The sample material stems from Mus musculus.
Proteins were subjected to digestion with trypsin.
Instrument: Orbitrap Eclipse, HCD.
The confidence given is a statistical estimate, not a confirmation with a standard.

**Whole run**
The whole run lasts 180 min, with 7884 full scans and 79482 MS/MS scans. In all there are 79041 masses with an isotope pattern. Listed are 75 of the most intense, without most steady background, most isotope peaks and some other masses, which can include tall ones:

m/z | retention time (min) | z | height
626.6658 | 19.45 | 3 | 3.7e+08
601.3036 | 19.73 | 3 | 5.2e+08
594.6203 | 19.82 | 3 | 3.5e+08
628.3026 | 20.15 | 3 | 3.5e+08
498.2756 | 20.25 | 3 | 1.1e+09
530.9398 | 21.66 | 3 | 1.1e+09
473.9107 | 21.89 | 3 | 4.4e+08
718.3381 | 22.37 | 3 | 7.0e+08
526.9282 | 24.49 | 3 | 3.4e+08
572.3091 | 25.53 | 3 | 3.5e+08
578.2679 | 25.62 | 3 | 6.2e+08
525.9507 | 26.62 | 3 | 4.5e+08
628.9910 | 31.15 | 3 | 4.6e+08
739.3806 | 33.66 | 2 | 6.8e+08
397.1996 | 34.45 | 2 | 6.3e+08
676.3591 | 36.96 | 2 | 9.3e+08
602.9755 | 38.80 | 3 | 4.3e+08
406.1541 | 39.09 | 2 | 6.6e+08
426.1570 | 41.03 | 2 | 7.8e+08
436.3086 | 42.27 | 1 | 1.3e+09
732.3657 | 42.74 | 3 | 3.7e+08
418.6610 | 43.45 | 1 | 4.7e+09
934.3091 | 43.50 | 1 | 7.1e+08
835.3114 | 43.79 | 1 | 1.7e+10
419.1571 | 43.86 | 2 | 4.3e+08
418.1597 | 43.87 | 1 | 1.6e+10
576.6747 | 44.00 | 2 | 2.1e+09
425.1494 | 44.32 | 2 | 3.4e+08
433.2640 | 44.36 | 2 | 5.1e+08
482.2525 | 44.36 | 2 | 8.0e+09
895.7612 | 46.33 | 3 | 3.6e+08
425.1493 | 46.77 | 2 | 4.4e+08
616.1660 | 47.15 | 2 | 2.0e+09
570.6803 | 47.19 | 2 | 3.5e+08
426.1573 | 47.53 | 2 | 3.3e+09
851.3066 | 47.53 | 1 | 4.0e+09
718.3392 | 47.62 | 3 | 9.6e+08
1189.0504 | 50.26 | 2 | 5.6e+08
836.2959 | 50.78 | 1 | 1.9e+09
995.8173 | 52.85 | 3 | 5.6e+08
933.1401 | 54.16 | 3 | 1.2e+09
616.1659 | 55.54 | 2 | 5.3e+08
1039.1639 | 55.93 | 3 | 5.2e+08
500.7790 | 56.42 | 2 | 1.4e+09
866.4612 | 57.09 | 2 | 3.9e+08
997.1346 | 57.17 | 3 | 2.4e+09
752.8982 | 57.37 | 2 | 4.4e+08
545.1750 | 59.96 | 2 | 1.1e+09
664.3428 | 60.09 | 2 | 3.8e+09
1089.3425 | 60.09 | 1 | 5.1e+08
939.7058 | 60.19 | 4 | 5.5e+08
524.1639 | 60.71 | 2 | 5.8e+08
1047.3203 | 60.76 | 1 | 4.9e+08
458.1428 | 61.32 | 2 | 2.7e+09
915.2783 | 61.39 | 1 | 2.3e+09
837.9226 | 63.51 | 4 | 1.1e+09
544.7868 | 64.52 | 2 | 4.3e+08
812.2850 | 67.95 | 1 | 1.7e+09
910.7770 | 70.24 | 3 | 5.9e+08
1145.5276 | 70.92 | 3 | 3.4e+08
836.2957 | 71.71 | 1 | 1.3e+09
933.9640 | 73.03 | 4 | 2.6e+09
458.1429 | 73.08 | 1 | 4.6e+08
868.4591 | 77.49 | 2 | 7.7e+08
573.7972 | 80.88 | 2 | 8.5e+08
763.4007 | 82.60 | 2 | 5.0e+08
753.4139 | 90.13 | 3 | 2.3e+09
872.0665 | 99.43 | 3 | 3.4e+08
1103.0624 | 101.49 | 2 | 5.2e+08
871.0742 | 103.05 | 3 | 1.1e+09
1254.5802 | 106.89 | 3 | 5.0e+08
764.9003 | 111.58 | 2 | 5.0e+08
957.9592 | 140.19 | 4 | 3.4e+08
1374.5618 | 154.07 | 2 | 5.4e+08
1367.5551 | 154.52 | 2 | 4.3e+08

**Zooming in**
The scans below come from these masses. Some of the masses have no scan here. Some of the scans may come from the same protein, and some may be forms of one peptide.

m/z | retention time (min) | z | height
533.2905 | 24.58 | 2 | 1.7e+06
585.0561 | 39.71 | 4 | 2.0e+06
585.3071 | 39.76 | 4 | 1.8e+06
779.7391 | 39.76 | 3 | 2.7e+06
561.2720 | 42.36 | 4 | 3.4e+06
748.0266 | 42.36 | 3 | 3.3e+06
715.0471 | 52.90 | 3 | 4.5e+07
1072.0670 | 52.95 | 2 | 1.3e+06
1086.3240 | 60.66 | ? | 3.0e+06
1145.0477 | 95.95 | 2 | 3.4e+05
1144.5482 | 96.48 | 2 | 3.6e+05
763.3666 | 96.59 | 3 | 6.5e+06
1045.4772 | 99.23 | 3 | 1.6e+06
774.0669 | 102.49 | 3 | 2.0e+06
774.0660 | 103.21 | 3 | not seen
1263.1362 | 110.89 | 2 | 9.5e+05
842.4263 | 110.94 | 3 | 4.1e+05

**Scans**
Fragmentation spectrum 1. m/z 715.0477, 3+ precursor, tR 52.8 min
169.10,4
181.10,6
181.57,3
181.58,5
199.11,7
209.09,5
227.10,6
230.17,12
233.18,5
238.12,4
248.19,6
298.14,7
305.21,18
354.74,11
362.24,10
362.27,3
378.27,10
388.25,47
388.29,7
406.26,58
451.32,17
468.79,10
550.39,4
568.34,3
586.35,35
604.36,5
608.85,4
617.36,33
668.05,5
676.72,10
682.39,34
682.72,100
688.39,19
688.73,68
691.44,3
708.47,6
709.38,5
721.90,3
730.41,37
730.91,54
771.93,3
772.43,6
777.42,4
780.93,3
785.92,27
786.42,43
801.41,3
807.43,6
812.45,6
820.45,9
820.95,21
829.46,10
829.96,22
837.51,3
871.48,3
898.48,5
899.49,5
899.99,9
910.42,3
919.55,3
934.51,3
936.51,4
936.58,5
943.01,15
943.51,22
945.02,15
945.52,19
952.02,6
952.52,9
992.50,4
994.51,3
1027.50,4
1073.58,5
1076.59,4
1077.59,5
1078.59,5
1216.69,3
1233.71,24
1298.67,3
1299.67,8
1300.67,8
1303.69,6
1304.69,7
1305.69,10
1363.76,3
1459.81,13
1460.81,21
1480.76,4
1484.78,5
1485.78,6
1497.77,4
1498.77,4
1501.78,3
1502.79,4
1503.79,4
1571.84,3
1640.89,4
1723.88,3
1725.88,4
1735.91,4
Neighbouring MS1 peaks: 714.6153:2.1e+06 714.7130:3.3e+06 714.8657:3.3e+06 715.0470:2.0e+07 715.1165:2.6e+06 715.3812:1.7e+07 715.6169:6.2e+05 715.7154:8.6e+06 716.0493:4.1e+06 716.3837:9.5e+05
Peak assignments:
* 451.32 = y1 +K[TMTpro]
* 708.47 = y3 +TR
* 354.74 = y3²⁺
* 837.51 = y4 +E
* 936.58 = y5 +V
* 468.79 = y5²⁺
* 1233.71 = y8 +PAE
* 617.36 = y8²⁺
* 1459.81 = y10 +PE
* 730.41 = y10²⁺
* 406.26 = b1 +[TMTpro]-T
* 910.42 = b5
* 691.44 = y3-NH3
* 919.55 = y5-NH3
* 1216.69 = y8-NH3
* 608.85 = y8-NH3²⁺
* 721.90 = y10-NH3²⁺
* 771.93 = y11-H3PO4²⁺
* 820.45 = y12-H3PO4²⁺
* 586.35 = b3-H3PO4
* 812.45 = b5-H3PO4
* 378.27 = a1
* 682.39 = parent-H3PO4³⁺
* 709.38 = parent-NH3³⁺
* 298.14 = int. EPA
* 305.21 = intact tag
* 730.91 = y10²⁺ M+1
* 772.43 = y11-H3PO4²⁺ M+1
* 1460.81 = y10 M+1
Top hit: [TMTpro]-TPT[Phospho]PEPAEVETRK[TMTpro]
Conf.: 0.98
Protein: Nuclear receptor-binding protein (Nrbp1, Q99J45)

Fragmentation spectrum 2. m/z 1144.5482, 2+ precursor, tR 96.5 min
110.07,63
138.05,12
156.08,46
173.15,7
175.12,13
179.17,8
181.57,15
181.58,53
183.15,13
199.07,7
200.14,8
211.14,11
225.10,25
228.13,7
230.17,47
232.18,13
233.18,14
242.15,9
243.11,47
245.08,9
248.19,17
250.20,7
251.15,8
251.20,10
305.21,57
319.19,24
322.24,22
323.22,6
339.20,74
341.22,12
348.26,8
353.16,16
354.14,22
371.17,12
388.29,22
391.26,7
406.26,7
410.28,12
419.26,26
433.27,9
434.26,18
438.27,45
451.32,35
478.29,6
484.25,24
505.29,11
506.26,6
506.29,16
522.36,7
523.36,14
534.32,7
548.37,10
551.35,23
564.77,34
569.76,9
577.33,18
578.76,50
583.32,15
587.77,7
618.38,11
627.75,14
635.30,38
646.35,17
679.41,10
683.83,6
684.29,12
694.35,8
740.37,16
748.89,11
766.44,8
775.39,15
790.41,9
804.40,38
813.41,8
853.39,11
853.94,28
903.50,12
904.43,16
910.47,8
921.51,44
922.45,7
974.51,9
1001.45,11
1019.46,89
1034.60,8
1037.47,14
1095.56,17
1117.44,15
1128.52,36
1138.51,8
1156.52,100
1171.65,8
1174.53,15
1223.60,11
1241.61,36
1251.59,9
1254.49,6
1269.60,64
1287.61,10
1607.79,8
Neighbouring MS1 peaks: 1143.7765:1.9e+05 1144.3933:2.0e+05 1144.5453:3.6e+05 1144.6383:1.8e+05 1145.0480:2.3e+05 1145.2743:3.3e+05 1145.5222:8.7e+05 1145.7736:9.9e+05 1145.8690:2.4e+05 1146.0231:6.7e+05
Peak assignments:
* 156.08 = y1 +H
* 243.11 = y2 +S
* 371.17 = y3 +Q
* 484.25 = y4 +L
* 583.32 = y5 +V
* 921.51 = y8 +PLQ
* 1034.60 = y9 +L
* 1171.65 = y10 +H
* 419.26 = b1 +[TMTpro]-N
* 506.29 = b2 +S
* 577.33 = b3 +A
* 1117.44 = b7
* 1254.49 = b8 +H
* 627.75 = b8²⁺
* 684.29 = b9²⁺ +L
* 853.39 = b12²⁺ +PLQ
* 225.10 = y2-H2O
* 353.16 = y3-H2O
* 354.14 = y3-NH3
* 694.35 = y6-NH3
* 903.50 = y8-H2O
* 646.35 = b4-H3PO4
* 775.39 = b5-H3PO4
* 904.43 = b6-H3PO4
* 1019.46 = b7-H3PO4
* 1156.52 = b8-H3PO4
* 578.76 = b8-H3PO4²⁺
* 1269.60 = b9-H3PO4
* 635.30 = b9-H3PO4²⁺
* 683.83 = b10-H3PO4²⁺
* 740.37 = b11-H3PO4²⁺
* 1607.79 = b12-H3PO4
* 804.40 = b12-H3PO4²⁺
* 853.94 = b13-H3PO4²⁺
* 910.47 = b14-H3PO4²⁺
* 974.51 = b15-H3PO4²⁺
* 391.26 = a1
* 478.29 = a2
* 1095.56 = parent-H3PO4²⁺
* 183.15 = int. LP-CO
* 200.14 = int. QV-CO
* 211.14 = int. LP
* 228.13 = int. QV
* 242.15 = int. LQ
* 245.08 = int. ED
* 251.15 = int. HL
* 339.20 = int. PLQ
* 341.22 = int. LQV
* 438.27 = int. PLQV
* 551.35 = int. PLQVL
* 679.41 = int. PLQVLQ
* 110.07 = Imm-H
* 305.21 = intact tag
Top hit: [TMTpro]-NSAS[Phospho]EEDHLPLQVLQSH
Conf.: 0.99
Protein: Transient receptor potential cation channel subfamily V member 2 (Trpv2, Q9WTR1)

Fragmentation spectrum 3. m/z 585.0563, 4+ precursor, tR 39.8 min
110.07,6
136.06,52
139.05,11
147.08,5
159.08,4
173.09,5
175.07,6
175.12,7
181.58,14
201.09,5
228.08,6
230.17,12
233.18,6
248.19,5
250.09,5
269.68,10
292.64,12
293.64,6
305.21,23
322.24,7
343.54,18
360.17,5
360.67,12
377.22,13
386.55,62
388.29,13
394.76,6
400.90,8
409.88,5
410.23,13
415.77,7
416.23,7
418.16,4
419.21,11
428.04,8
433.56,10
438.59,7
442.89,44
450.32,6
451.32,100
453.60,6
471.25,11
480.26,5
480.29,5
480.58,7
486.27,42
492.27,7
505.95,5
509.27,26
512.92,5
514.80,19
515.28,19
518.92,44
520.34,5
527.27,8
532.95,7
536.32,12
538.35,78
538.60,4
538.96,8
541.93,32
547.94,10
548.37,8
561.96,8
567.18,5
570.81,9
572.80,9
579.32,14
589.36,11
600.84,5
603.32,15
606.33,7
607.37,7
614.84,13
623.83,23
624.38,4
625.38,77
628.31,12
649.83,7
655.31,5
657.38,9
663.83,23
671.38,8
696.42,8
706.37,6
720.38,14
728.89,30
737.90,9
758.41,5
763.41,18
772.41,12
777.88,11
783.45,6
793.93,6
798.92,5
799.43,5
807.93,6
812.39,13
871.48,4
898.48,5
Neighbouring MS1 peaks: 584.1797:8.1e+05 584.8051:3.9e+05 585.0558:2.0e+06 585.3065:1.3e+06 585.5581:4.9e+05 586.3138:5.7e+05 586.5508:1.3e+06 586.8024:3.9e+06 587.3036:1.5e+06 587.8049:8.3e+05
Peak assignments:
* 451.32 = y1 +K[TMTpro]
* 538.35 = y2 +S
* 269.68 = y2²⁺
* 625.38 = y3 +S
* 696.42 = y4 +A
* 783.45 = y5 +S
* 898.48 = y6 +D
* 606.33 = y9²⁺ +EAL
* 415.77 = b4²⁺
* 480.29 = b5²⁺ +E
* 628.31 = b7²⁺ +S[Phospho]E
* 419.21 = b7³⁺
* 663.83 = b8²⁺ +A
* 442.89 = b8³⁺
* 720.38 = b9²⁺ +L
* 480.58 = b9³⁺
* 777.88 = b10²⁺ +D
* 518.92 = b10³⁺
* 547.94 = b11³⁺ +S
* 520.34 = y2-H2O
* 607.37 = y3-H2O
* 514.80 = b6-H3PO4²⁺
* 579.32 = b7-H3PO4²⁺
* 614.84 = b8-H3PO4²⁺
* 655.31 = b8-NH3²⁺
* 671.38 = b9-H3PO4²⁺
* 728.89 = b10-H3PO4²⁺
* 772.41 = b11-H3PO4²⁺
* 812.39 = b11-H2O²⁺
* 807.93 = b12-H3PO4²⁺
* 147.08 = int. SS-CO
* 159.08 = int. SA
* 173.09 = int. EA-CO
* 175.07 = int. SS
* 201.09 = int. EA
* 305.21 = intact tag
Top hit: [TMTpro]-NVRRES[Phospho]EALDSASSK[TMTpro]
Conf.: 0.99
Protein: Ataxin-1-like (Atxn1l, P0C7T6)

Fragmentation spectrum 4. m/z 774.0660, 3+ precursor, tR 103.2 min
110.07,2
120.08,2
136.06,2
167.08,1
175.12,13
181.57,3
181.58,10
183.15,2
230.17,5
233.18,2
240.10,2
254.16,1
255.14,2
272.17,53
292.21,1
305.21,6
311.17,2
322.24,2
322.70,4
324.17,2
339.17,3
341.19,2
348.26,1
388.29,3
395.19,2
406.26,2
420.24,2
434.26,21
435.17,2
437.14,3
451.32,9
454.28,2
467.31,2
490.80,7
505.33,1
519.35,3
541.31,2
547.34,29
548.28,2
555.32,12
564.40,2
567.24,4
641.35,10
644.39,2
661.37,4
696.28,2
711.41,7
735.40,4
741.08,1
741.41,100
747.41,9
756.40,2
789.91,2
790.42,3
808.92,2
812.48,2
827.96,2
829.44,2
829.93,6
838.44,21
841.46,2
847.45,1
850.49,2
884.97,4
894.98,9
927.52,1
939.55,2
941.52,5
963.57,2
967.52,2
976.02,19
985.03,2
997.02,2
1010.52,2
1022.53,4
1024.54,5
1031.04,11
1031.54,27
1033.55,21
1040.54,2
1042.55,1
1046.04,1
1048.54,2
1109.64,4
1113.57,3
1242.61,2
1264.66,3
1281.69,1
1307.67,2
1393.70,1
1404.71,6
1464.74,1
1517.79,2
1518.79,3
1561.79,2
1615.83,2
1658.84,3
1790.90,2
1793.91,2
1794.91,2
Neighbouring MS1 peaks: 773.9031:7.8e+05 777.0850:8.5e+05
Peak assignments:
* 175.12 = y1 +R
* 272.17 = y2 +P
* 434.26 = b1 +[TMTpro]-E
* 547.34 = b2 +L
* 644.39 = b3 +P
* 812.48 = b5 +PA
* 941.52 = b6 +E
* 1113.57 = b8 +GD
* 1242.61 = b9 +E
* 756.40 = b11²⁺ +LR
* 841.46 = b13²⁺ +GL
* 884.97 = b14²⁺ +S
* 254.16 = y2-H2O
* 255.14 = y2-NH3
* 341.19 = y3-H3PO4
* 454.28 = y4-H3PO4
* 541.31 = y5-H3PO4
* 711.41 = y7-H3PO4
* 490.80 = y9-H3PO4²⁺
* 1109.64 = y10-H3PO4
* 555.32 = y10-H3PO4²⁺
* 1281.69 = y12-H3PO4
* 641.35 = y12-H3PO4²⁺
* 789.91 = y15-H3PO4²⁺
* 838.44 = y16-H3PO4²⁺
* 894.98 = y17-H3PO4²⁺
* 976.02 = b16-H3PO4²⁺
* 1024.54 = b17-H3PO4²⁺
* 406.26 = a1
* 519.35 = a2
* 741.41 = parent-H3PO4³⁺
* 395.19 = int. PPAE
* 567.24 = int. PPAEGD
* 305.21 = intact tag
* 790.42 = y15-H3PO4²⁺ M+1
Top hit: [TMTpro]-ELPPAEGDELRGLSLS[Phospho]PR
Conf.: 0.99
Protein: GRB10-interacting GYF protein 1 (Gigyf1, Q99MR1)

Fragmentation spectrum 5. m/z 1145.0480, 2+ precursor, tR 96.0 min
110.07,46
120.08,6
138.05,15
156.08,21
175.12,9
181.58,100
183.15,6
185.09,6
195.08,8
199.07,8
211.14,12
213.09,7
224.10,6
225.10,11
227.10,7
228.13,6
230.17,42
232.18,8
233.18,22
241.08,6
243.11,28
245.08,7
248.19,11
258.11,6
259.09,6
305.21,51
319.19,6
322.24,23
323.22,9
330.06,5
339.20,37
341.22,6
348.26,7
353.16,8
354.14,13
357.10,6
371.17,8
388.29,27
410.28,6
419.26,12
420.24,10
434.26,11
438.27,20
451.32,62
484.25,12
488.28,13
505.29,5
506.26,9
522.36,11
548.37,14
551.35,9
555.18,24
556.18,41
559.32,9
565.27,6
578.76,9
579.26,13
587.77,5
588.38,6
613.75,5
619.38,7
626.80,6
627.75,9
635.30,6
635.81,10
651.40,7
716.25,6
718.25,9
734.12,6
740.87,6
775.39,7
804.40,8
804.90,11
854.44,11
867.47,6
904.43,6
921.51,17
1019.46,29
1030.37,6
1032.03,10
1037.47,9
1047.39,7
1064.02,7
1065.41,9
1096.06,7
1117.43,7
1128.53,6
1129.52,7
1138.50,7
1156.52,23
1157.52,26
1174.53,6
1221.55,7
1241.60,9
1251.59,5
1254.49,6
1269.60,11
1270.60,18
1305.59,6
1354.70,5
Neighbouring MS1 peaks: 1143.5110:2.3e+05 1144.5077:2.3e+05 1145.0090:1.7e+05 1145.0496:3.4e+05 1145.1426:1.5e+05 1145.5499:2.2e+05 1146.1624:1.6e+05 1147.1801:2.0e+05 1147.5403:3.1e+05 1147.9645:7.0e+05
Peak assignments:
* 156.08 = y1 +H
* 243.11 = y2 +S
* 371.17 = y3 +Q
* 484.25 = y4 +L
* 921.51 = y8
* 419.26 = b1 +[TMTpro]-N
* 1117.43 = b7
* 1254.49 = b8 +H
* 627.75 = b8²⁺
* 225.10 = y2-H2O
* 353.16 = y3-H2O
* 354.14 = y3-NH3
* 488.28 = b2-H3PO4
* 559.32 = b3-H3PO4
* 775.39 = b5-H3PO4
* 904.43 = b6-H3PO4
* 1019.46 = b7-H3PO4
* 1156.52 = b8-H3PO4
* 578.76 = b8-H3PO4²⁺
* 1269.60 = b9-H3PO4
* 635.30 = b9-H3PO4²⁺
* 804.40 = b12-H3PO4²⁺
* 339.20 = int. PLQ
* 341.22 = int. LQV
* 438.27 = int. PLQV
* 551.35 = int. PLQVL
* 110.07 = Imm-H
* 305.21 = intact tag
* 579.26 = b8-H3PO4²⁺ M+1
* 635.81 = b9-H3PO4²⁺ M+1
* 804.90 = b12-H3PO4²⁺ M+1
* 1157.52 = b8-H3PO4 M+1
* 1270.60 = b9-H3PO4 M+1
Top hit: [TMTpro]-NS[Phospho]ASEEDHLPLQVLQSH with an M+1 precursor
Conf.: 0.90
Other contenders: [TMTpro]-NSAS[Phospho]EEDHLPLQVLQSH with an M+1 precursor, 0.10
Same sequence; the site is what is uncertain.
Protein: Transient receptor potential cation channel subfamily V member 2 (Trpv2, Q9WTR1)

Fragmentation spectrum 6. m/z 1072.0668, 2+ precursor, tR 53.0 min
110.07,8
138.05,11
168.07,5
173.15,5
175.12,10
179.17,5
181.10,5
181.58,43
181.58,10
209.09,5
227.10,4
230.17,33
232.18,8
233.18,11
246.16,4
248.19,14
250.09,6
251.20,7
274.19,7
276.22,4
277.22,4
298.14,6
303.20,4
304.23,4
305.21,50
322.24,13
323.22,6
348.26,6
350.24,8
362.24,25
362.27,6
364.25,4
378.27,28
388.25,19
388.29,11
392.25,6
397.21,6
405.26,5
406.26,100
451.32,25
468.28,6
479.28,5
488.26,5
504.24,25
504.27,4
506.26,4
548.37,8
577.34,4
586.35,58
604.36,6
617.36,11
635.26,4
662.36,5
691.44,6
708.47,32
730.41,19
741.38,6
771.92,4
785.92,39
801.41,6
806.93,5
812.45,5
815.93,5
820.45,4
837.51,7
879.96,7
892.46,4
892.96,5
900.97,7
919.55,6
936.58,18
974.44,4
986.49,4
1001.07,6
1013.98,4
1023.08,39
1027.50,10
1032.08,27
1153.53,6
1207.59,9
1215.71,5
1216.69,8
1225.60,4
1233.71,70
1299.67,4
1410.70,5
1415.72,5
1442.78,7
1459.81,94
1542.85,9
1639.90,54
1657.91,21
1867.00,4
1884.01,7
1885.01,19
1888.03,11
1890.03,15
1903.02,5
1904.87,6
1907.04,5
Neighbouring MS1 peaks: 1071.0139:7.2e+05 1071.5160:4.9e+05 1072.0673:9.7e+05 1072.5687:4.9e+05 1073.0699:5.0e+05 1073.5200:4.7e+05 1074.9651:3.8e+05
The same neutral mass as scan 1, at another charge and at about the same time. Shared peaks include that scan's y1, y3, y4, y5, y8, y8²⁺, y10 and y10²⁺.
Peak assignments:
* 451.32 = y1 +K[TMTpro]
* 708.47 = y3 +TR
* 837.51 = y4 +E
* 936.58 = y5 +V
* 1233.71 = y8 +PAE
* 617.36 = y8²⁺
* 1459.81 = y10 +PE
* 730.41 = y10²⁺
* 406.26 = b1 +[TMTpro]-T
* 691.44 = y3-NH3
* 919.55 = y5-NH3
* 1215.71 = y8-H2O
* 1216.69 = y8-NH3
* 1442.78 = y10-NH3
* 1542.85 = y11-H3PO4
* 771.92 = y11-H3PO4²⁺
* 1639.90 = y12-H3PO4
* 820.45 = y12-H3PO4²⁺
* 586.35 = b3-H3PO4
* 812.45 = b5-H3PO4
* 378.27 = a1
* 1023.08 = parent-H3PO4²⁺
* 209.09 = int. PE-H2O
* 227.10 = int. PE
* 298.14 = int. EPA
* 397.21 = int. PAEV
* 305.21 = intact tag
Top hit: [TMTpro]-TPT[Phospho]PEPAEVETRK[TMTpro]
Conf.: 0.99
Protein: Nuclear receptor-binding protein (Nrbp1, Q99J45)

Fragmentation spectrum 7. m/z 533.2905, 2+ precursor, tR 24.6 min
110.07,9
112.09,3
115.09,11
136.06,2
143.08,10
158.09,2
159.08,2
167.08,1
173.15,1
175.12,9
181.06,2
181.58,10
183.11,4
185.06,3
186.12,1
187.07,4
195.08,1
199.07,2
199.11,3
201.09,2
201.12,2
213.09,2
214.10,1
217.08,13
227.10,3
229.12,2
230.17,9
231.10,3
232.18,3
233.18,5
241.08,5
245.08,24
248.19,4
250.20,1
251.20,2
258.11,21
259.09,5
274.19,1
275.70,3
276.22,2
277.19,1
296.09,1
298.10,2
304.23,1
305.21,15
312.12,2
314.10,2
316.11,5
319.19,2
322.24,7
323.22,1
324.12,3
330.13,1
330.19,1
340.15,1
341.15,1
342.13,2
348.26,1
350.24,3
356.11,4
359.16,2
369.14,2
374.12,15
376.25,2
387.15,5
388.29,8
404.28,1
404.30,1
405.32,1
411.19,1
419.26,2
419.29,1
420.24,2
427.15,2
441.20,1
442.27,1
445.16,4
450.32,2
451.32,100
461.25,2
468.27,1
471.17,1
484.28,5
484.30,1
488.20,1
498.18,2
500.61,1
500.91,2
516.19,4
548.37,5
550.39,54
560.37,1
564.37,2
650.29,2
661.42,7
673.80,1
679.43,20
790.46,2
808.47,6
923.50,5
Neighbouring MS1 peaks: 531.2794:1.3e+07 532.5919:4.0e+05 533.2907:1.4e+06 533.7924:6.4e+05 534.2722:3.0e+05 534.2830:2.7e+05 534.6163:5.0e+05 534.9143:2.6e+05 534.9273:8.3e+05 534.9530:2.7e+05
Peak assignments: -
Top hit: unassigned

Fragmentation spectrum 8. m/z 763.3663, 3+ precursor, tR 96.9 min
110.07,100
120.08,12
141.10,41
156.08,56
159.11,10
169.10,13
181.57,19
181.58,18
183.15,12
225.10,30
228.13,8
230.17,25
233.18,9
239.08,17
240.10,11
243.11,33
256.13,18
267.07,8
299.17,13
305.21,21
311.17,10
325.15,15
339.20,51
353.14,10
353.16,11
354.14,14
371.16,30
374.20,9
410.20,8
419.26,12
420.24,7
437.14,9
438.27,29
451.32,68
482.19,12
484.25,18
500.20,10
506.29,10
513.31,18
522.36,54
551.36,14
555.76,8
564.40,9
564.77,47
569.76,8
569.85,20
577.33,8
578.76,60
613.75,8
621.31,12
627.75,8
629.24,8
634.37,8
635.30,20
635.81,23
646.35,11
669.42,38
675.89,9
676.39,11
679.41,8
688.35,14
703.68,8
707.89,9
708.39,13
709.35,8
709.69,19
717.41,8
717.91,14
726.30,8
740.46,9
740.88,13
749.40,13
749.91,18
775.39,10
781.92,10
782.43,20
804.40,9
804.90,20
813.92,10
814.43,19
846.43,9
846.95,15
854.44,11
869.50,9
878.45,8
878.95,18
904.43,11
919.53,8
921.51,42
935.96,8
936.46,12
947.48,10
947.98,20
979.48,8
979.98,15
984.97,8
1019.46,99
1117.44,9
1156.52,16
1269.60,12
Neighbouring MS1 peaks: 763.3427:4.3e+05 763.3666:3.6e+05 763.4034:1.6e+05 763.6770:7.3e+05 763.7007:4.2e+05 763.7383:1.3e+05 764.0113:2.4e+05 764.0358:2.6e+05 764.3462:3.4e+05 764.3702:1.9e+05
The same neutral mass as scan 2, at another charge and at about the same time. Shared peaks include scan 2's b2, b3, b7, b8²⁺, y1, y2, y4 and y8.
Peak assignments:
* 156.08 = y1 +H
* 243.11 = y2 +S
* 484.25 = y4 +LQ
* 921.51 = y8
* 419.26 = b1 +[TMTpro]-N
* 506.29 = b2 +S
* 577.33 = b3 +A
* 1117.44 = b7
* 627.75 = b8²⁺ +H
* 225.10 = y2-H2O
* 353.16 = y3-H2O
* 354.14 = y3-NH3
* 646.35 = b4-H3PO4
* 775.39 = b5-H3PO4
* 904.43 = b6-H3PO4
* 1019.46 = b7-H3PO4
* 1156.52 = b8-H3PO4
* 578.76 = b8-H3PO4²⁺
* 1269.60 = b9-H3PO4
* 635.30 = b9-H3PO4²⁺
* 804.40 = b12-H3PO4²⁺
* 339.20 = int. PLQ
* 438.27 = int. PLQV
* 551.36 = int. PLQVL
* 679.41 = int. PLQVLQ
* 110.07 = Imm-H
* 305.21 = intact tag
* 635.81 = b9-H3PO4²⁺ M+1
Top hit: [TMTpro]-NSAS[Phospho]EEDHLPLQVLQSH
Conf.: 0.99
Protein: Transient receptor potential cation channel subfamily V member 2 (Trpv2, Q9WTR1)

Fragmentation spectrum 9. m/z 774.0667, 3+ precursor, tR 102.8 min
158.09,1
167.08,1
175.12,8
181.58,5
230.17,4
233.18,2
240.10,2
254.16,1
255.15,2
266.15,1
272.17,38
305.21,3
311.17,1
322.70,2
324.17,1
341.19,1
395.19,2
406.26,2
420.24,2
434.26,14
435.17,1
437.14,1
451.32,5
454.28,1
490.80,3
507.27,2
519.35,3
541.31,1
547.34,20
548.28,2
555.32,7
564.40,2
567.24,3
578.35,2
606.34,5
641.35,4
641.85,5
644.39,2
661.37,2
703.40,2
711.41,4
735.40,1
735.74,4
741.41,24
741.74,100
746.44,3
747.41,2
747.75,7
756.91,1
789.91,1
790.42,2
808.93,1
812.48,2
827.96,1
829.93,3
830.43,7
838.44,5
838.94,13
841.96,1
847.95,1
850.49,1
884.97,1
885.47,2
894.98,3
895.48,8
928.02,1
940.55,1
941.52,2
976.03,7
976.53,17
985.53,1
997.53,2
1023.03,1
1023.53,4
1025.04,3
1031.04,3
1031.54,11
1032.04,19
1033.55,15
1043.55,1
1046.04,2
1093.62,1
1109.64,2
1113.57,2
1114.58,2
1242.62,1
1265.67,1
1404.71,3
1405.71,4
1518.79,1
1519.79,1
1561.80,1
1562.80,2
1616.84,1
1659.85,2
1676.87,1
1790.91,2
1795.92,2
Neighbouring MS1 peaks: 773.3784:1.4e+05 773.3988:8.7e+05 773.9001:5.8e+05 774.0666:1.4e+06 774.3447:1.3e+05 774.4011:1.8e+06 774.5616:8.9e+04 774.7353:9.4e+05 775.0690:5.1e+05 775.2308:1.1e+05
The same precursor as scan 4 and at about the same time. Recurring here: that scan's b3, b5, b6, b8, b9, b14²⁺, y1 and y2.
Peak assignments:
* 175.12 = y1 +R
* 272.17 = y2 +P
* 434.26 = b1 +[TMTpro]-E
* 547.34 = b2 +L
* 644.39 = b3 +P
* 812.48 = b5 +PA
* 941.52 = b6 +E
* 1113.57 = b8 +GD
* 1242.62 = b9 +E
* 884.97 = b14²⁺
* 158.09 = y1-NH3
* 254.16 = y2-H2O
* 255.15 = y2-NH3
* 341.19 = y3-H3PO4
* 454.28 = y4-H3PO4
* 541.31 = y5-H3PO4
* 711.41 = y7-H3PO4
* 490.80 = y9-H3PO4²⁺
* 1109.64 = y10-H3PO4
* 555.32 = y10-H3PO4²⁺
* 641.35 = y12-H3PO4²⁺
* 789.91 = y15-H3PO4²⁺
* 838.44 = y16-H3PO4²⁺
* 894.98 = y17-H3PO4²⁺
* 976.03 = b16-H3PO4²⁺
* 406.26 = a1
* 519.35 = a2
* 741.41 = parent-H3PO4³⁺
* 266.15 = int. PPA
* 395.19 = int. PPAE
* 567.24 = int. PPAEGD
* 305.21 = intact tag
* 641.85 = y12-H3PO4²⁺ M+1
* 790.42 = y15-H3PO4²⁺ M+1
* 885.47 = b14²⁺ M+1
* 1114.58 = b8 M+1
Top hit: [TMTpro]-ELPPAEGDELRGLSLS[Phospho]PR
Conf.: 0.99
Protein: GRB10-interacting GYF protein 1 (Gigyf1, Q99MR1)

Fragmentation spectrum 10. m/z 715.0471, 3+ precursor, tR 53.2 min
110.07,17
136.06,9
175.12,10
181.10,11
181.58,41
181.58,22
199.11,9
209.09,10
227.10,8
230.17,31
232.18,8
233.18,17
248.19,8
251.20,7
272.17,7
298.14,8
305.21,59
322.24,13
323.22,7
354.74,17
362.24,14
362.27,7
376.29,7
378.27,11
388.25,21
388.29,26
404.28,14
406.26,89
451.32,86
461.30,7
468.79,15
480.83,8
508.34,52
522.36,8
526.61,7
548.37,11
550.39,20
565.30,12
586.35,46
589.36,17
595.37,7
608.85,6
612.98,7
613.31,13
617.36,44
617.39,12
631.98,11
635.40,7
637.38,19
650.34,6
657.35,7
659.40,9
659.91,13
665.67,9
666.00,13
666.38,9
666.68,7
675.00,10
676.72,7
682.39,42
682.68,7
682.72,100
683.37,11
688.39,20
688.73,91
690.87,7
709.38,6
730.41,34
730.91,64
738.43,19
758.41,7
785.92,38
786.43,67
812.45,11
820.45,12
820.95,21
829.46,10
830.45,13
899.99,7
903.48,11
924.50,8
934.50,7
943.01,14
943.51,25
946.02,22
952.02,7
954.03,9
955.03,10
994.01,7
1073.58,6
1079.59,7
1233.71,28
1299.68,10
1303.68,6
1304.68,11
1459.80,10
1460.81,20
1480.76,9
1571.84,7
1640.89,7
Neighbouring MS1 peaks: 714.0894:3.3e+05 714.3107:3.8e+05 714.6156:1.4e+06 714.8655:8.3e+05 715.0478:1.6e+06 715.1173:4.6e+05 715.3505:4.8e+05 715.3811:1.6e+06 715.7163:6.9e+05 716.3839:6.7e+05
The same neutral mass as scan 6, at another charge and at about the same time. Recurring here: that scan's b1, y1, y8, y8²⁺, y10 and y10²⁺.
Peak assignments:
* 451.32 = y1 +K[TMTpro]
* 354.74 = y3²⁺ +TR
* 468.79 = y5²⁺ +VE
* 1233.71 = y8 +PAE
* 617.36 = y8²⁺
* 1459.80 = y10 +PE
* 730.41 = y10²⁺
* 406.26 = b1 +[TMTpro]-T
* 608.85 = y8-NH3²⁺
* 820.45 = y12-H3PO4²⁺
* 586.35 = b3-H3PO4
* 812.45 = b5-H3PO4
* 378.27 = a1
* 682.39 = parent-H3PO4³⁺
* 709.38 = parent-NH3³⁺
* 298.14 = int. EPA
* 305.21 = intact tag
* 682.72 = parent-H3PO4³⁺ M+1
* 820.95 = y12-H3PO4²⁺ M+1
Top hit: [TMTpro]-TPT[Phospho]PEPAEVETRK[TMTpro]
Conf.: 0.99
Protein: Nuclear receptor-binding protein (Nrbp1, Q99J45)

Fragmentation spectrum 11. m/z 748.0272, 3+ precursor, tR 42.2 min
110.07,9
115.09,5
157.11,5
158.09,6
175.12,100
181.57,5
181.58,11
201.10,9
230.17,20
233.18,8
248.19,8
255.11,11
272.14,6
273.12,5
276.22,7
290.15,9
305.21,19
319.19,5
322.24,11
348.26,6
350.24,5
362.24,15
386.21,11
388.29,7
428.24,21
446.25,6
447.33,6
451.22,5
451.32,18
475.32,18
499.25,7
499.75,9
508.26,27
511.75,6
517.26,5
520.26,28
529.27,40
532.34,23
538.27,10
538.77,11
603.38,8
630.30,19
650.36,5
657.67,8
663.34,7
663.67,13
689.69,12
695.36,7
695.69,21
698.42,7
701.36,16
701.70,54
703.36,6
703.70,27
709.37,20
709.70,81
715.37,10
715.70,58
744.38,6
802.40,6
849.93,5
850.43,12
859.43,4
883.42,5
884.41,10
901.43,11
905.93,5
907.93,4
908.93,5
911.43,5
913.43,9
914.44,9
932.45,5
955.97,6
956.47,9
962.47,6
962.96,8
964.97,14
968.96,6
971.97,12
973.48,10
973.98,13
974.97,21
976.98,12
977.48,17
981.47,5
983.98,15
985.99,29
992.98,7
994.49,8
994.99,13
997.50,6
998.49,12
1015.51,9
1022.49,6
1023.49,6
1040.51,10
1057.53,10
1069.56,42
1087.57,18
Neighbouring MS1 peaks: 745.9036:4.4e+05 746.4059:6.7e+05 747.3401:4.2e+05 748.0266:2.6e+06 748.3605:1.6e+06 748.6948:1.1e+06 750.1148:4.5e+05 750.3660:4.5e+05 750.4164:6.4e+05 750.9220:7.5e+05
Peak assignments:
* 175.12 = y1 +R
* 290.15 = y2 +D
* 446.25 = y3 +R
* 538.27 = y8²⁺
* 362.24 = b1 +[TMTpro]-G
* 475.32 = b2 +L
* 532.34 = b3 +G
* 157.11 = y1-H2O
* 158.09 = y1-NH3
* 272.14 = y2-H2O
* 273.12 = y2-NH3
* 428.24 = y3-H2O
* 1057.53 = y8-H2O
* 529.27 = y8-H2O²⁺
* 698.42 = b5-H3PO4
* 1069.56 = b8-H3PO4
* 849.93 = b13-H3PO4²⁺
* 447.33 = a2
* 715.37 = parent-H3PO4³⁺
* 630.30 = int. PNRFD
* 305.21 = intact tag
* 538.77 = y8²⁺ M+1
Top hit: [TMTpro]-GLGPS[Phospho]QQDPNRFDRDR
Conf.: 0.99
Protein: Transient receptor potential cation channel subfamily V member 2 (Trpv2, Q9WTR1)

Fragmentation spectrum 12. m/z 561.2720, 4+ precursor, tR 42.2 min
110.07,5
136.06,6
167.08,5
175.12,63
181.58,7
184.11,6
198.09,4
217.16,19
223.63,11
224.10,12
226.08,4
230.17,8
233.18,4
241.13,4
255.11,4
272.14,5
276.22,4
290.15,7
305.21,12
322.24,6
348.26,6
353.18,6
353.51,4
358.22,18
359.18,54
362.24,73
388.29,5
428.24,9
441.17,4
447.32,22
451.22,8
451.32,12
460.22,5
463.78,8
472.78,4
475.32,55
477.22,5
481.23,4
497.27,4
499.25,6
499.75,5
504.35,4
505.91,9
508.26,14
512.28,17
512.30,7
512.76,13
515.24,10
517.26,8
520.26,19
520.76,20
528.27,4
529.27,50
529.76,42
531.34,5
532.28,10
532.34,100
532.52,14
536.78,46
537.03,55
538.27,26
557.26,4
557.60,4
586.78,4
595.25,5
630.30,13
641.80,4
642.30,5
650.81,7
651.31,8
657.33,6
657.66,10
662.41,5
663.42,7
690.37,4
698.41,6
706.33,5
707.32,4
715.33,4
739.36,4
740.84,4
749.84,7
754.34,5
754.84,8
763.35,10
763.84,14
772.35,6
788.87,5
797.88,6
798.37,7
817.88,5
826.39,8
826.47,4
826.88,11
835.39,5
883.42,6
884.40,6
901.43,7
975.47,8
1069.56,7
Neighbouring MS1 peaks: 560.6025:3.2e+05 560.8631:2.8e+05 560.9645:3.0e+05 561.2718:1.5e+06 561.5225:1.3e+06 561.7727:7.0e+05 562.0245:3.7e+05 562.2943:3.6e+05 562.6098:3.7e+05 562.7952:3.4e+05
Same neutral mass as scan 11, at another charge and at about the same time. The peaks in common include that scan's b1, b2, b3, y1, y2 and y8²⁺.
Peak assignments:
* 175.12 = y1 +R
* 290.15 = y2 +D
* 223.63 = y3²⁺ +R
* 538.27 = y8²⁺
* 359.18 = y8³⁺
* 362.24 = b1 +[TMTpro]-G
* 475.32 = b2 +L
* 532.34 = b3 +G
* 272.14 = y2-H2O
* 428.24 = y3-H2O
* 481.23 = y7-NH3²⁺
* 529.27 = y8-H2O²⁺
* 529.76 = y8-NH3²⁺
* 586.78 = y9-H2O²⁺
* 650.81 = y10-H2O²⁺
* 651.31 = y10-NH3²⁺
* 715.33 = y11-NH3²⁺
* 835.39 = y14-H3PO4²⁺
* 698.41 = b5-H3PO4
* 826.47 = b6-H3PO4
* 1069.56 = b8-H3PO4
* 447.32 = a2
* 504.35 = a3
* 536.78 = parent-H3PO4⁴⁺
* 630.30 = int. PNRFD
* 305.21 = intact tag
* 537.03 = parent-H3PO4⁴⁺ M+1
Top hit: [TMTpro]-GLGPS[Phospho]QQDPNRFDRDR
Conf.: 0.99
Protein: Transient receptor potential cation channel subfamily V member 2 (Trpv2, Q9WTR1)

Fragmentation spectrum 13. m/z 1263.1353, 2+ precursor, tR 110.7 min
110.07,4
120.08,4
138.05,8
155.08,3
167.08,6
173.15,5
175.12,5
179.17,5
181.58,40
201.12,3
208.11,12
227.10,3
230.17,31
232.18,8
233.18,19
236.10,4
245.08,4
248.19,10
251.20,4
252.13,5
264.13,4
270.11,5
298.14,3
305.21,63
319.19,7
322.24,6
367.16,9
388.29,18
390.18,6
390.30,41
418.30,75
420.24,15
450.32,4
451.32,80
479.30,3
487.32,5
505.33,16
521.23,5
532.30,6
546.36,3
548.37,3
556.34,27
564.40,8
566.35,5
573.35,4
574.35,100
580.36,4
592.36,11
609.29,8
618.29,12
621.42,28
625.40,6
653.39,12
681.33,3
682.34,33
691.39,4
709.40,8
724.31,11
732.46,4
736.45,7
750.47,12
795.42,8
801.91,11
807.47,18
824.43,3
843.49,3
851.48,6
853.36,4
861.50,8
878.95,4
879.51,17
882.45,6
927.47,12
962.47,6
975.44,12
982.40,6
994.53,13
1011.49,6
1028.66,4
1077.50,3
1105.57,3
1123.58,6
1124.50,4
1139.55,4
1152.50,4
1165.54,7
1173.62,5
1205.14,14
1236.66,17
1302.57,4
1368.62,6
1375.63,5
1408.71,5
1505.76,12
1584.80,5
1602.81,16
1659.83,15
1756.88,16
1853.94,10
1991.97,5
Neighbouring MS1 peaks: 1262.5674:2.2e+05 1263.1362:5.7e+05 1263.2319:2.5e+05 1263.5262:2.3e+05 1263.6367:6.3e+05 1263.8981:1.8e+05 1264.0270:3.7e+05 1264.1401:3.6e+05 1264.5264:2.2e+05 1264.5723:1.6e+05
Peak assignments:
* 451.32 = y1 +K[TMTpro]
* 564.40 = y2 +L
* 621.42 = y3 +G
* 750.47 = y4 +E
* 879.51 = y5 +E
* 994.53 = y6 +D
* 1123.58 = y7 +E
* 1236.66 = y8 +L
* 1408.71 = y10 +GD
* 1505.76 = y11 +P
* 1602.81 = y12 +P
* 801.91 = y12²⁺
* 1659.83 = y13 +G
* 1756.88 = y14 +P
* 878.95 = y14²⁺
* 1853.94 = y15 +P
* 927.47 = y15²⁺
* 418.30 = b1 +[TMTpro]-I
* 505.33 = b2 +S
* 732.46 = y4-H2O
* 861.50 = y5-H2O
* 1105.57 = y7-H2O
* 1584.80 = y12-H2O
* 487.32 = b2-H2O
* 574.35 = b3-H3PO4
* 390.30 = a1
* 155.08 = int. PG
* 245.08 = int. ED
* 252.13 = int. PPG
* 270.11 = int. PGD
* 367.16 = int. PPGD
* 521.23 = int. PGPPGD
* 609.29 = int. PPGDLE
* 305.21 = intact tag
Top hit: [TMTpro]-ISS[Phospho]PPGPPGDLEDEEGLK[TMTpro]
Conf.: 0.99
Protein: GRB10-interacting GYF protein 1 (Gigyf1, Q99MR1)

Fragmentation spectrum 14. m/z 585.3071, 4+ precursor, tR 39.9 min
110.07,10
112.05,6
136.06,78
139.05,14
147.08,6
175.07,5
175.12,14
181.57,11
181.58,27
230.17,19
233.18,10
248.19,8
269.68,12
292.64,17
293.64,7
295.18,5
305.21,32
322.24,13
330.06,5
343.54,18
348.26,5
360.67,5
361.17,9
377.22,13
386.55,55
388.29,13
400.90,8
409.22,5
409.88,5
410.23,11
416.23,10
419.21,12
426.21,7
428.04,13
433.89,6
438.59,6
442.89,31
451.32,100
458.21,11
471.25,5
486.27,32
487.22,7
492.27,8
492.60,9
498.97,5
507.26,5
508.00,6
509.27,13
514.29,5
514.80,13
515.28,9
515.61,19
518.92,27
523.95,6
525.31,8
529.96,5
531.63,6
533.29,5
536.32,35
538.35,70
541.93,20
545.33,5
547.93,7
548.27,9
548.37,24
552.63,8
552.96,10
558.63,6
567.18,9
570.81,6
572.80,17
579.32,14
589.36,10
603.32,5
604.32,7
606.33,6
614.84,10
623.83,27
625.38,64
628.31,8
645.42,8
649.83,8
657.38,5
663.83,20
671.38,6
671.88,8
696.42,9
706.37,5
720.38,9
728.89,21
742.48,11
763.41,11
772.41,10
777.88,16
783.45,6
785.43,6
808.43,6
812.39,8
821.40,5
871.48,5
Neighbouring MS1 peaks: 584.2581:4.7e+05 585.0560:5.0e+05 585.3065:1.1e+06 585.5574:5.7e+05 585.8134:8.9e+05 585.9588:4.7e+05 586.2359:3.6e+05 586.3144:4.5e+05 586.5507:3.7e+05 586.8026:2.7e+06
Peak assignments:
* 451.32 = y1 +K[TMTpro]
* 538.35 = y2 +S
* 269.68 = y2²⁺
* 625.38 = y3 +S
* 696.42 = y4 +A
* 783.45 = y5 +S
* 606.33 = y9²⁺
* 628.31 = b7²⁺
* 419.21 = b7³⁺
* 663.83 = b8²⁺ +A
* 442.89 = b8³⁺
* 720.38 = b9²⁺ +L
* 777.88 = b10²⁺ +D
* 518.92 = b10³⁺
* 821.40 = b11²⁺ +S
* 547.93 = b11³⁺
* 533.29 = y8-NH3²⁺
* 514.80 = b6-H3PO4²⁺
* 579.32 = b7-H3PO4²⁺
* 614.84 = b8-H3PO4²⁺
* 671.38 = b9-H3PO4²⁺
* 728.89 = b10-H3PO4²⁺
* 772.41 = b11-H3PO4²⁺
* 812.39 = b11-H2O²⁺
* 305.21 = intact tag
* 548.27 = b11³⁺ M+1
* 671.88 = b9-H3PO4²⁺ M+1
Top hit: [TMTpro]-NVRRES[Phospho]EALDSASSK[TMTpro] with an M+1 precursor
Conf.: 0.99
Protein: Ataxin-1-like (Atxn1l, P0C7T6)

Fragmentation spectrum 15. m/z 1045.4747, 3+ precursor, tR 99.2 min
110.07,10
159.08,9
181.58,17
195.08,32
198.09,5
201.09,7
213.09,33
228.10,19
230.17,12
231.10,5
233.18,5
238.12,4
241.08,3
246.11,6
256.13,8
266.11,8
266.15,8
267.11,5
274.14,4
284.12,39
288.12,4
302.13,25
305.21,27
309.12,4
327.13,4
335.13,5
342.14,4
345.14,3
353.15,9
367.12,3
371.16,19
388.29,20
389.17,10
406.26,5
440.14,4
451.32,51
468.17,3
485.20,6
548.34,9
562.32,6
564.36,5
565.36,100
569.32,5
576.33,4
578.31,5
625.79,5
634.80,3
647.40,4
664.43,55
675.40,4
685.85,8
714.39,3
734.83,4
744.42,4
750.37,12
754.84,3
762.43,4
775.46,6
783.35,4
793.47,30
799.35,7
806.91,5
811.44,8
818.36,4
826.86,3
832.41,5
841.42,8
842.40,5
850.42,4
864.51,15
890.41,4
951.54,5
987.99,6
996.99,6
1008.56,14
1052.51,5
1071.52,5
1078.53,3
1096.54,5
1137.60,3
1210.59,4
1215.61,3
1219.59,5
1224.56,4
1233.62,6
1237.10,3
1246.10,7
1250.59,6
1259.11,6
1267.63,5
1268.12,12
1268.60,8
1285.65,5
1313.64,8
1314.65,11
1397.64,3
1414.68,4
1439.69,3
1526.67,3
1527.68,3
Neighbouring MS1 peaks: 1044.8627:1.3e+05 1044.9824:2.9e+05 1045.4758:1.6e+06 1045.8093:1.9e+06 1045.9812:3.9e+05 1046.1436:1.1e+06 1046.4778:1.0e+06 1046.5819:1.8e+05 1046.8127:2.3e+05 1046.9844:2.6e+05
Peak assignments:
* 451.32 = y1 +K[TMTpro]
* 565.36 = y2 +N
* 664.43 = y3 +V
* 793.47 = y4 +E
* 864.51 = y5 +A
* 951.54 = y6 +S
* 1008.56 = y7 +G
* 1137.60 = y8 +E
* 231.10 = b2 +[Acetyl]-TS
* 302.13 = b3 +A
* 389.17 = b4 +S
* 1071.52 = b10
* 1313.64 = b12 +LE
* 548.34 = y2-NH3
* 647.40 = y3-NH3
* 775.46 = y4-H2O
* 1267.63 = y21-H3PO4²⁺
* 213.09 = b2-H2O
* 284.12 = b3-H2O
* 371.16 = b4-H2O
* 485.20 = b5-H2O
* 274.14 = a3
* 1285.65 = a12
* 159.08 = int. SA
* 201.09 = int. AE
* 228.10 = int. SAS-H2O
* 246.11 = int. SAS
* 266.15 = int. PPA
* 288.12 = int. SAE
* 345.14 = int. EGSA
* 569.32 = int. PPAFR
* 714.39 = int. PAFRLE
* 305.21 = intact tag
* 1268.12 = y21-H3PO4²⁺ M+1
* 1314.65 = b12 M+1
Top hit: [Acetyl]-TSASNPPAFRLETS[Phospho]DGDEEGSAEVNK[TMTpro]
Conf.: 0.85
Other contenders: [Acetyl]-TSASNPPAFRLET[Phospho]SDGDEEGSAEVNK[TMTpro], 0.15
Same sequence; the site is what is uncertain.
Protein: Transient receptor potential cation channel subfamily V member 2 (Trpv2, Q9WTR1)

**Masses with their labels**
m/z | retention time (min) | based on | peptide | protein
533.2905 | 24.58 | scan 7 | not assigned | -
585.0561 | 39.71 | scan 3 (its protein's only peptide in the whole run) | [TMTpro]-NVRRES[Phospho]EALDSASSK[TMTpro] | Atxn1l (rests on one peptide)
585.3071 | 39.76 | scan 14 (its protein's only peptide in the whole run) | [TMTpro]-NVRRES[Phospho]EALDSASSK[TMTpro] with an M+1 precursor | Atxn1l (rests on one peptide)
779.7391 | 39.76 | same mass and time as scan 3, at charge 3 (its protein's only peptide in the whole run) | [TMTpro]-NVRRES[Phospho]EALDSASSK[TMTpro] | Atxn1l (rests on one peptide)
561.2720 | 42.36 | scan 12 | [TMTpro]-GLGPS[Phospho]QQDPNRFDRDR | Trpv2
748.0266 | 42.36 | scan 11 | [TMTpro]-GLGPS[Phospho]QQDPNRFDRDR | Trpv2
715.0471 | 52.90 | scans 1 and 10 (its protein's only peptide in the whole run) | [TMTpro]-TPT[Phospho]PEPAEVETRK[TMTpro] | Nrbp1 (rests on one peptide)
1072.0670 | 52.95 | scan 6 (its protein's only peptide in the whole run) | [TMTpro]-TPT[Phospho]PEPAEVETRK[TMTpro] | Nrbp1 (rests on one peptide)
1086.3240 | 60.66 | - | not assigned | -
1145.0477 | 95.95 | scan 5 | [TMTpro]-NS[Phospho]ASEEDHLPLQVLQSH with an M+1 precursor (site uncertain) | Trpv2
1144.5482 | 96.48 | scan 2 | [TMTpro]-NSAS[Phospho]EEDHLPLQVLQSH | Trpv2
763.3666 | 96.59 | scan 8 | [TMTpro]-NSAS[Phospho]EEDHLPLQVLQSH | Trpv2
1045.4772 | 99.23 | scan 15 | [Acetyl]-TSASNPPAFRLETS[Phospho]DGDEEGSAEVNK[TMTpro] (site uncertain) | Trpv2
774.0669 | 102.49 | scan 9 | [TMTpro]-ELPPAEGDELRGLSLS[Phospho]PR | Gigyf1
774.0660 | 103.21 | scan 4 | [TMTpro]-ELPPAEGDELRGLSLS[Phospho]PR | Gigyf1
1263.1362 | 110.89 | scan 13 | [TMTpro]-ISS[Phospho]PPGPPGDLEDEEGLK[TMTpro] | Gigyf1
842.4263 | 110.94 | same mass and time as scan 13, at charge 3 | [TMTpro]-ISS[Phospho]PPGPPGDLEDEEGLK[TMTpro] | Gigyf1

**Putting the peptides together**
- Scans 2, 5, 8, 11, 12 and 15: 3 peptides of Transient receptor potential cation channel subfamily V member 2 (Trpv2, Q9WTR1). These scans cover residues 2-27, 59-74 and 740-756 of its 756 residues.
- Scans 4, 9 and 13: 2 peptides of GRB10-interacting GYF protein 1 (Gigyf1, Q99MR1). These scans cover residues 393-428 of its 1044 residues.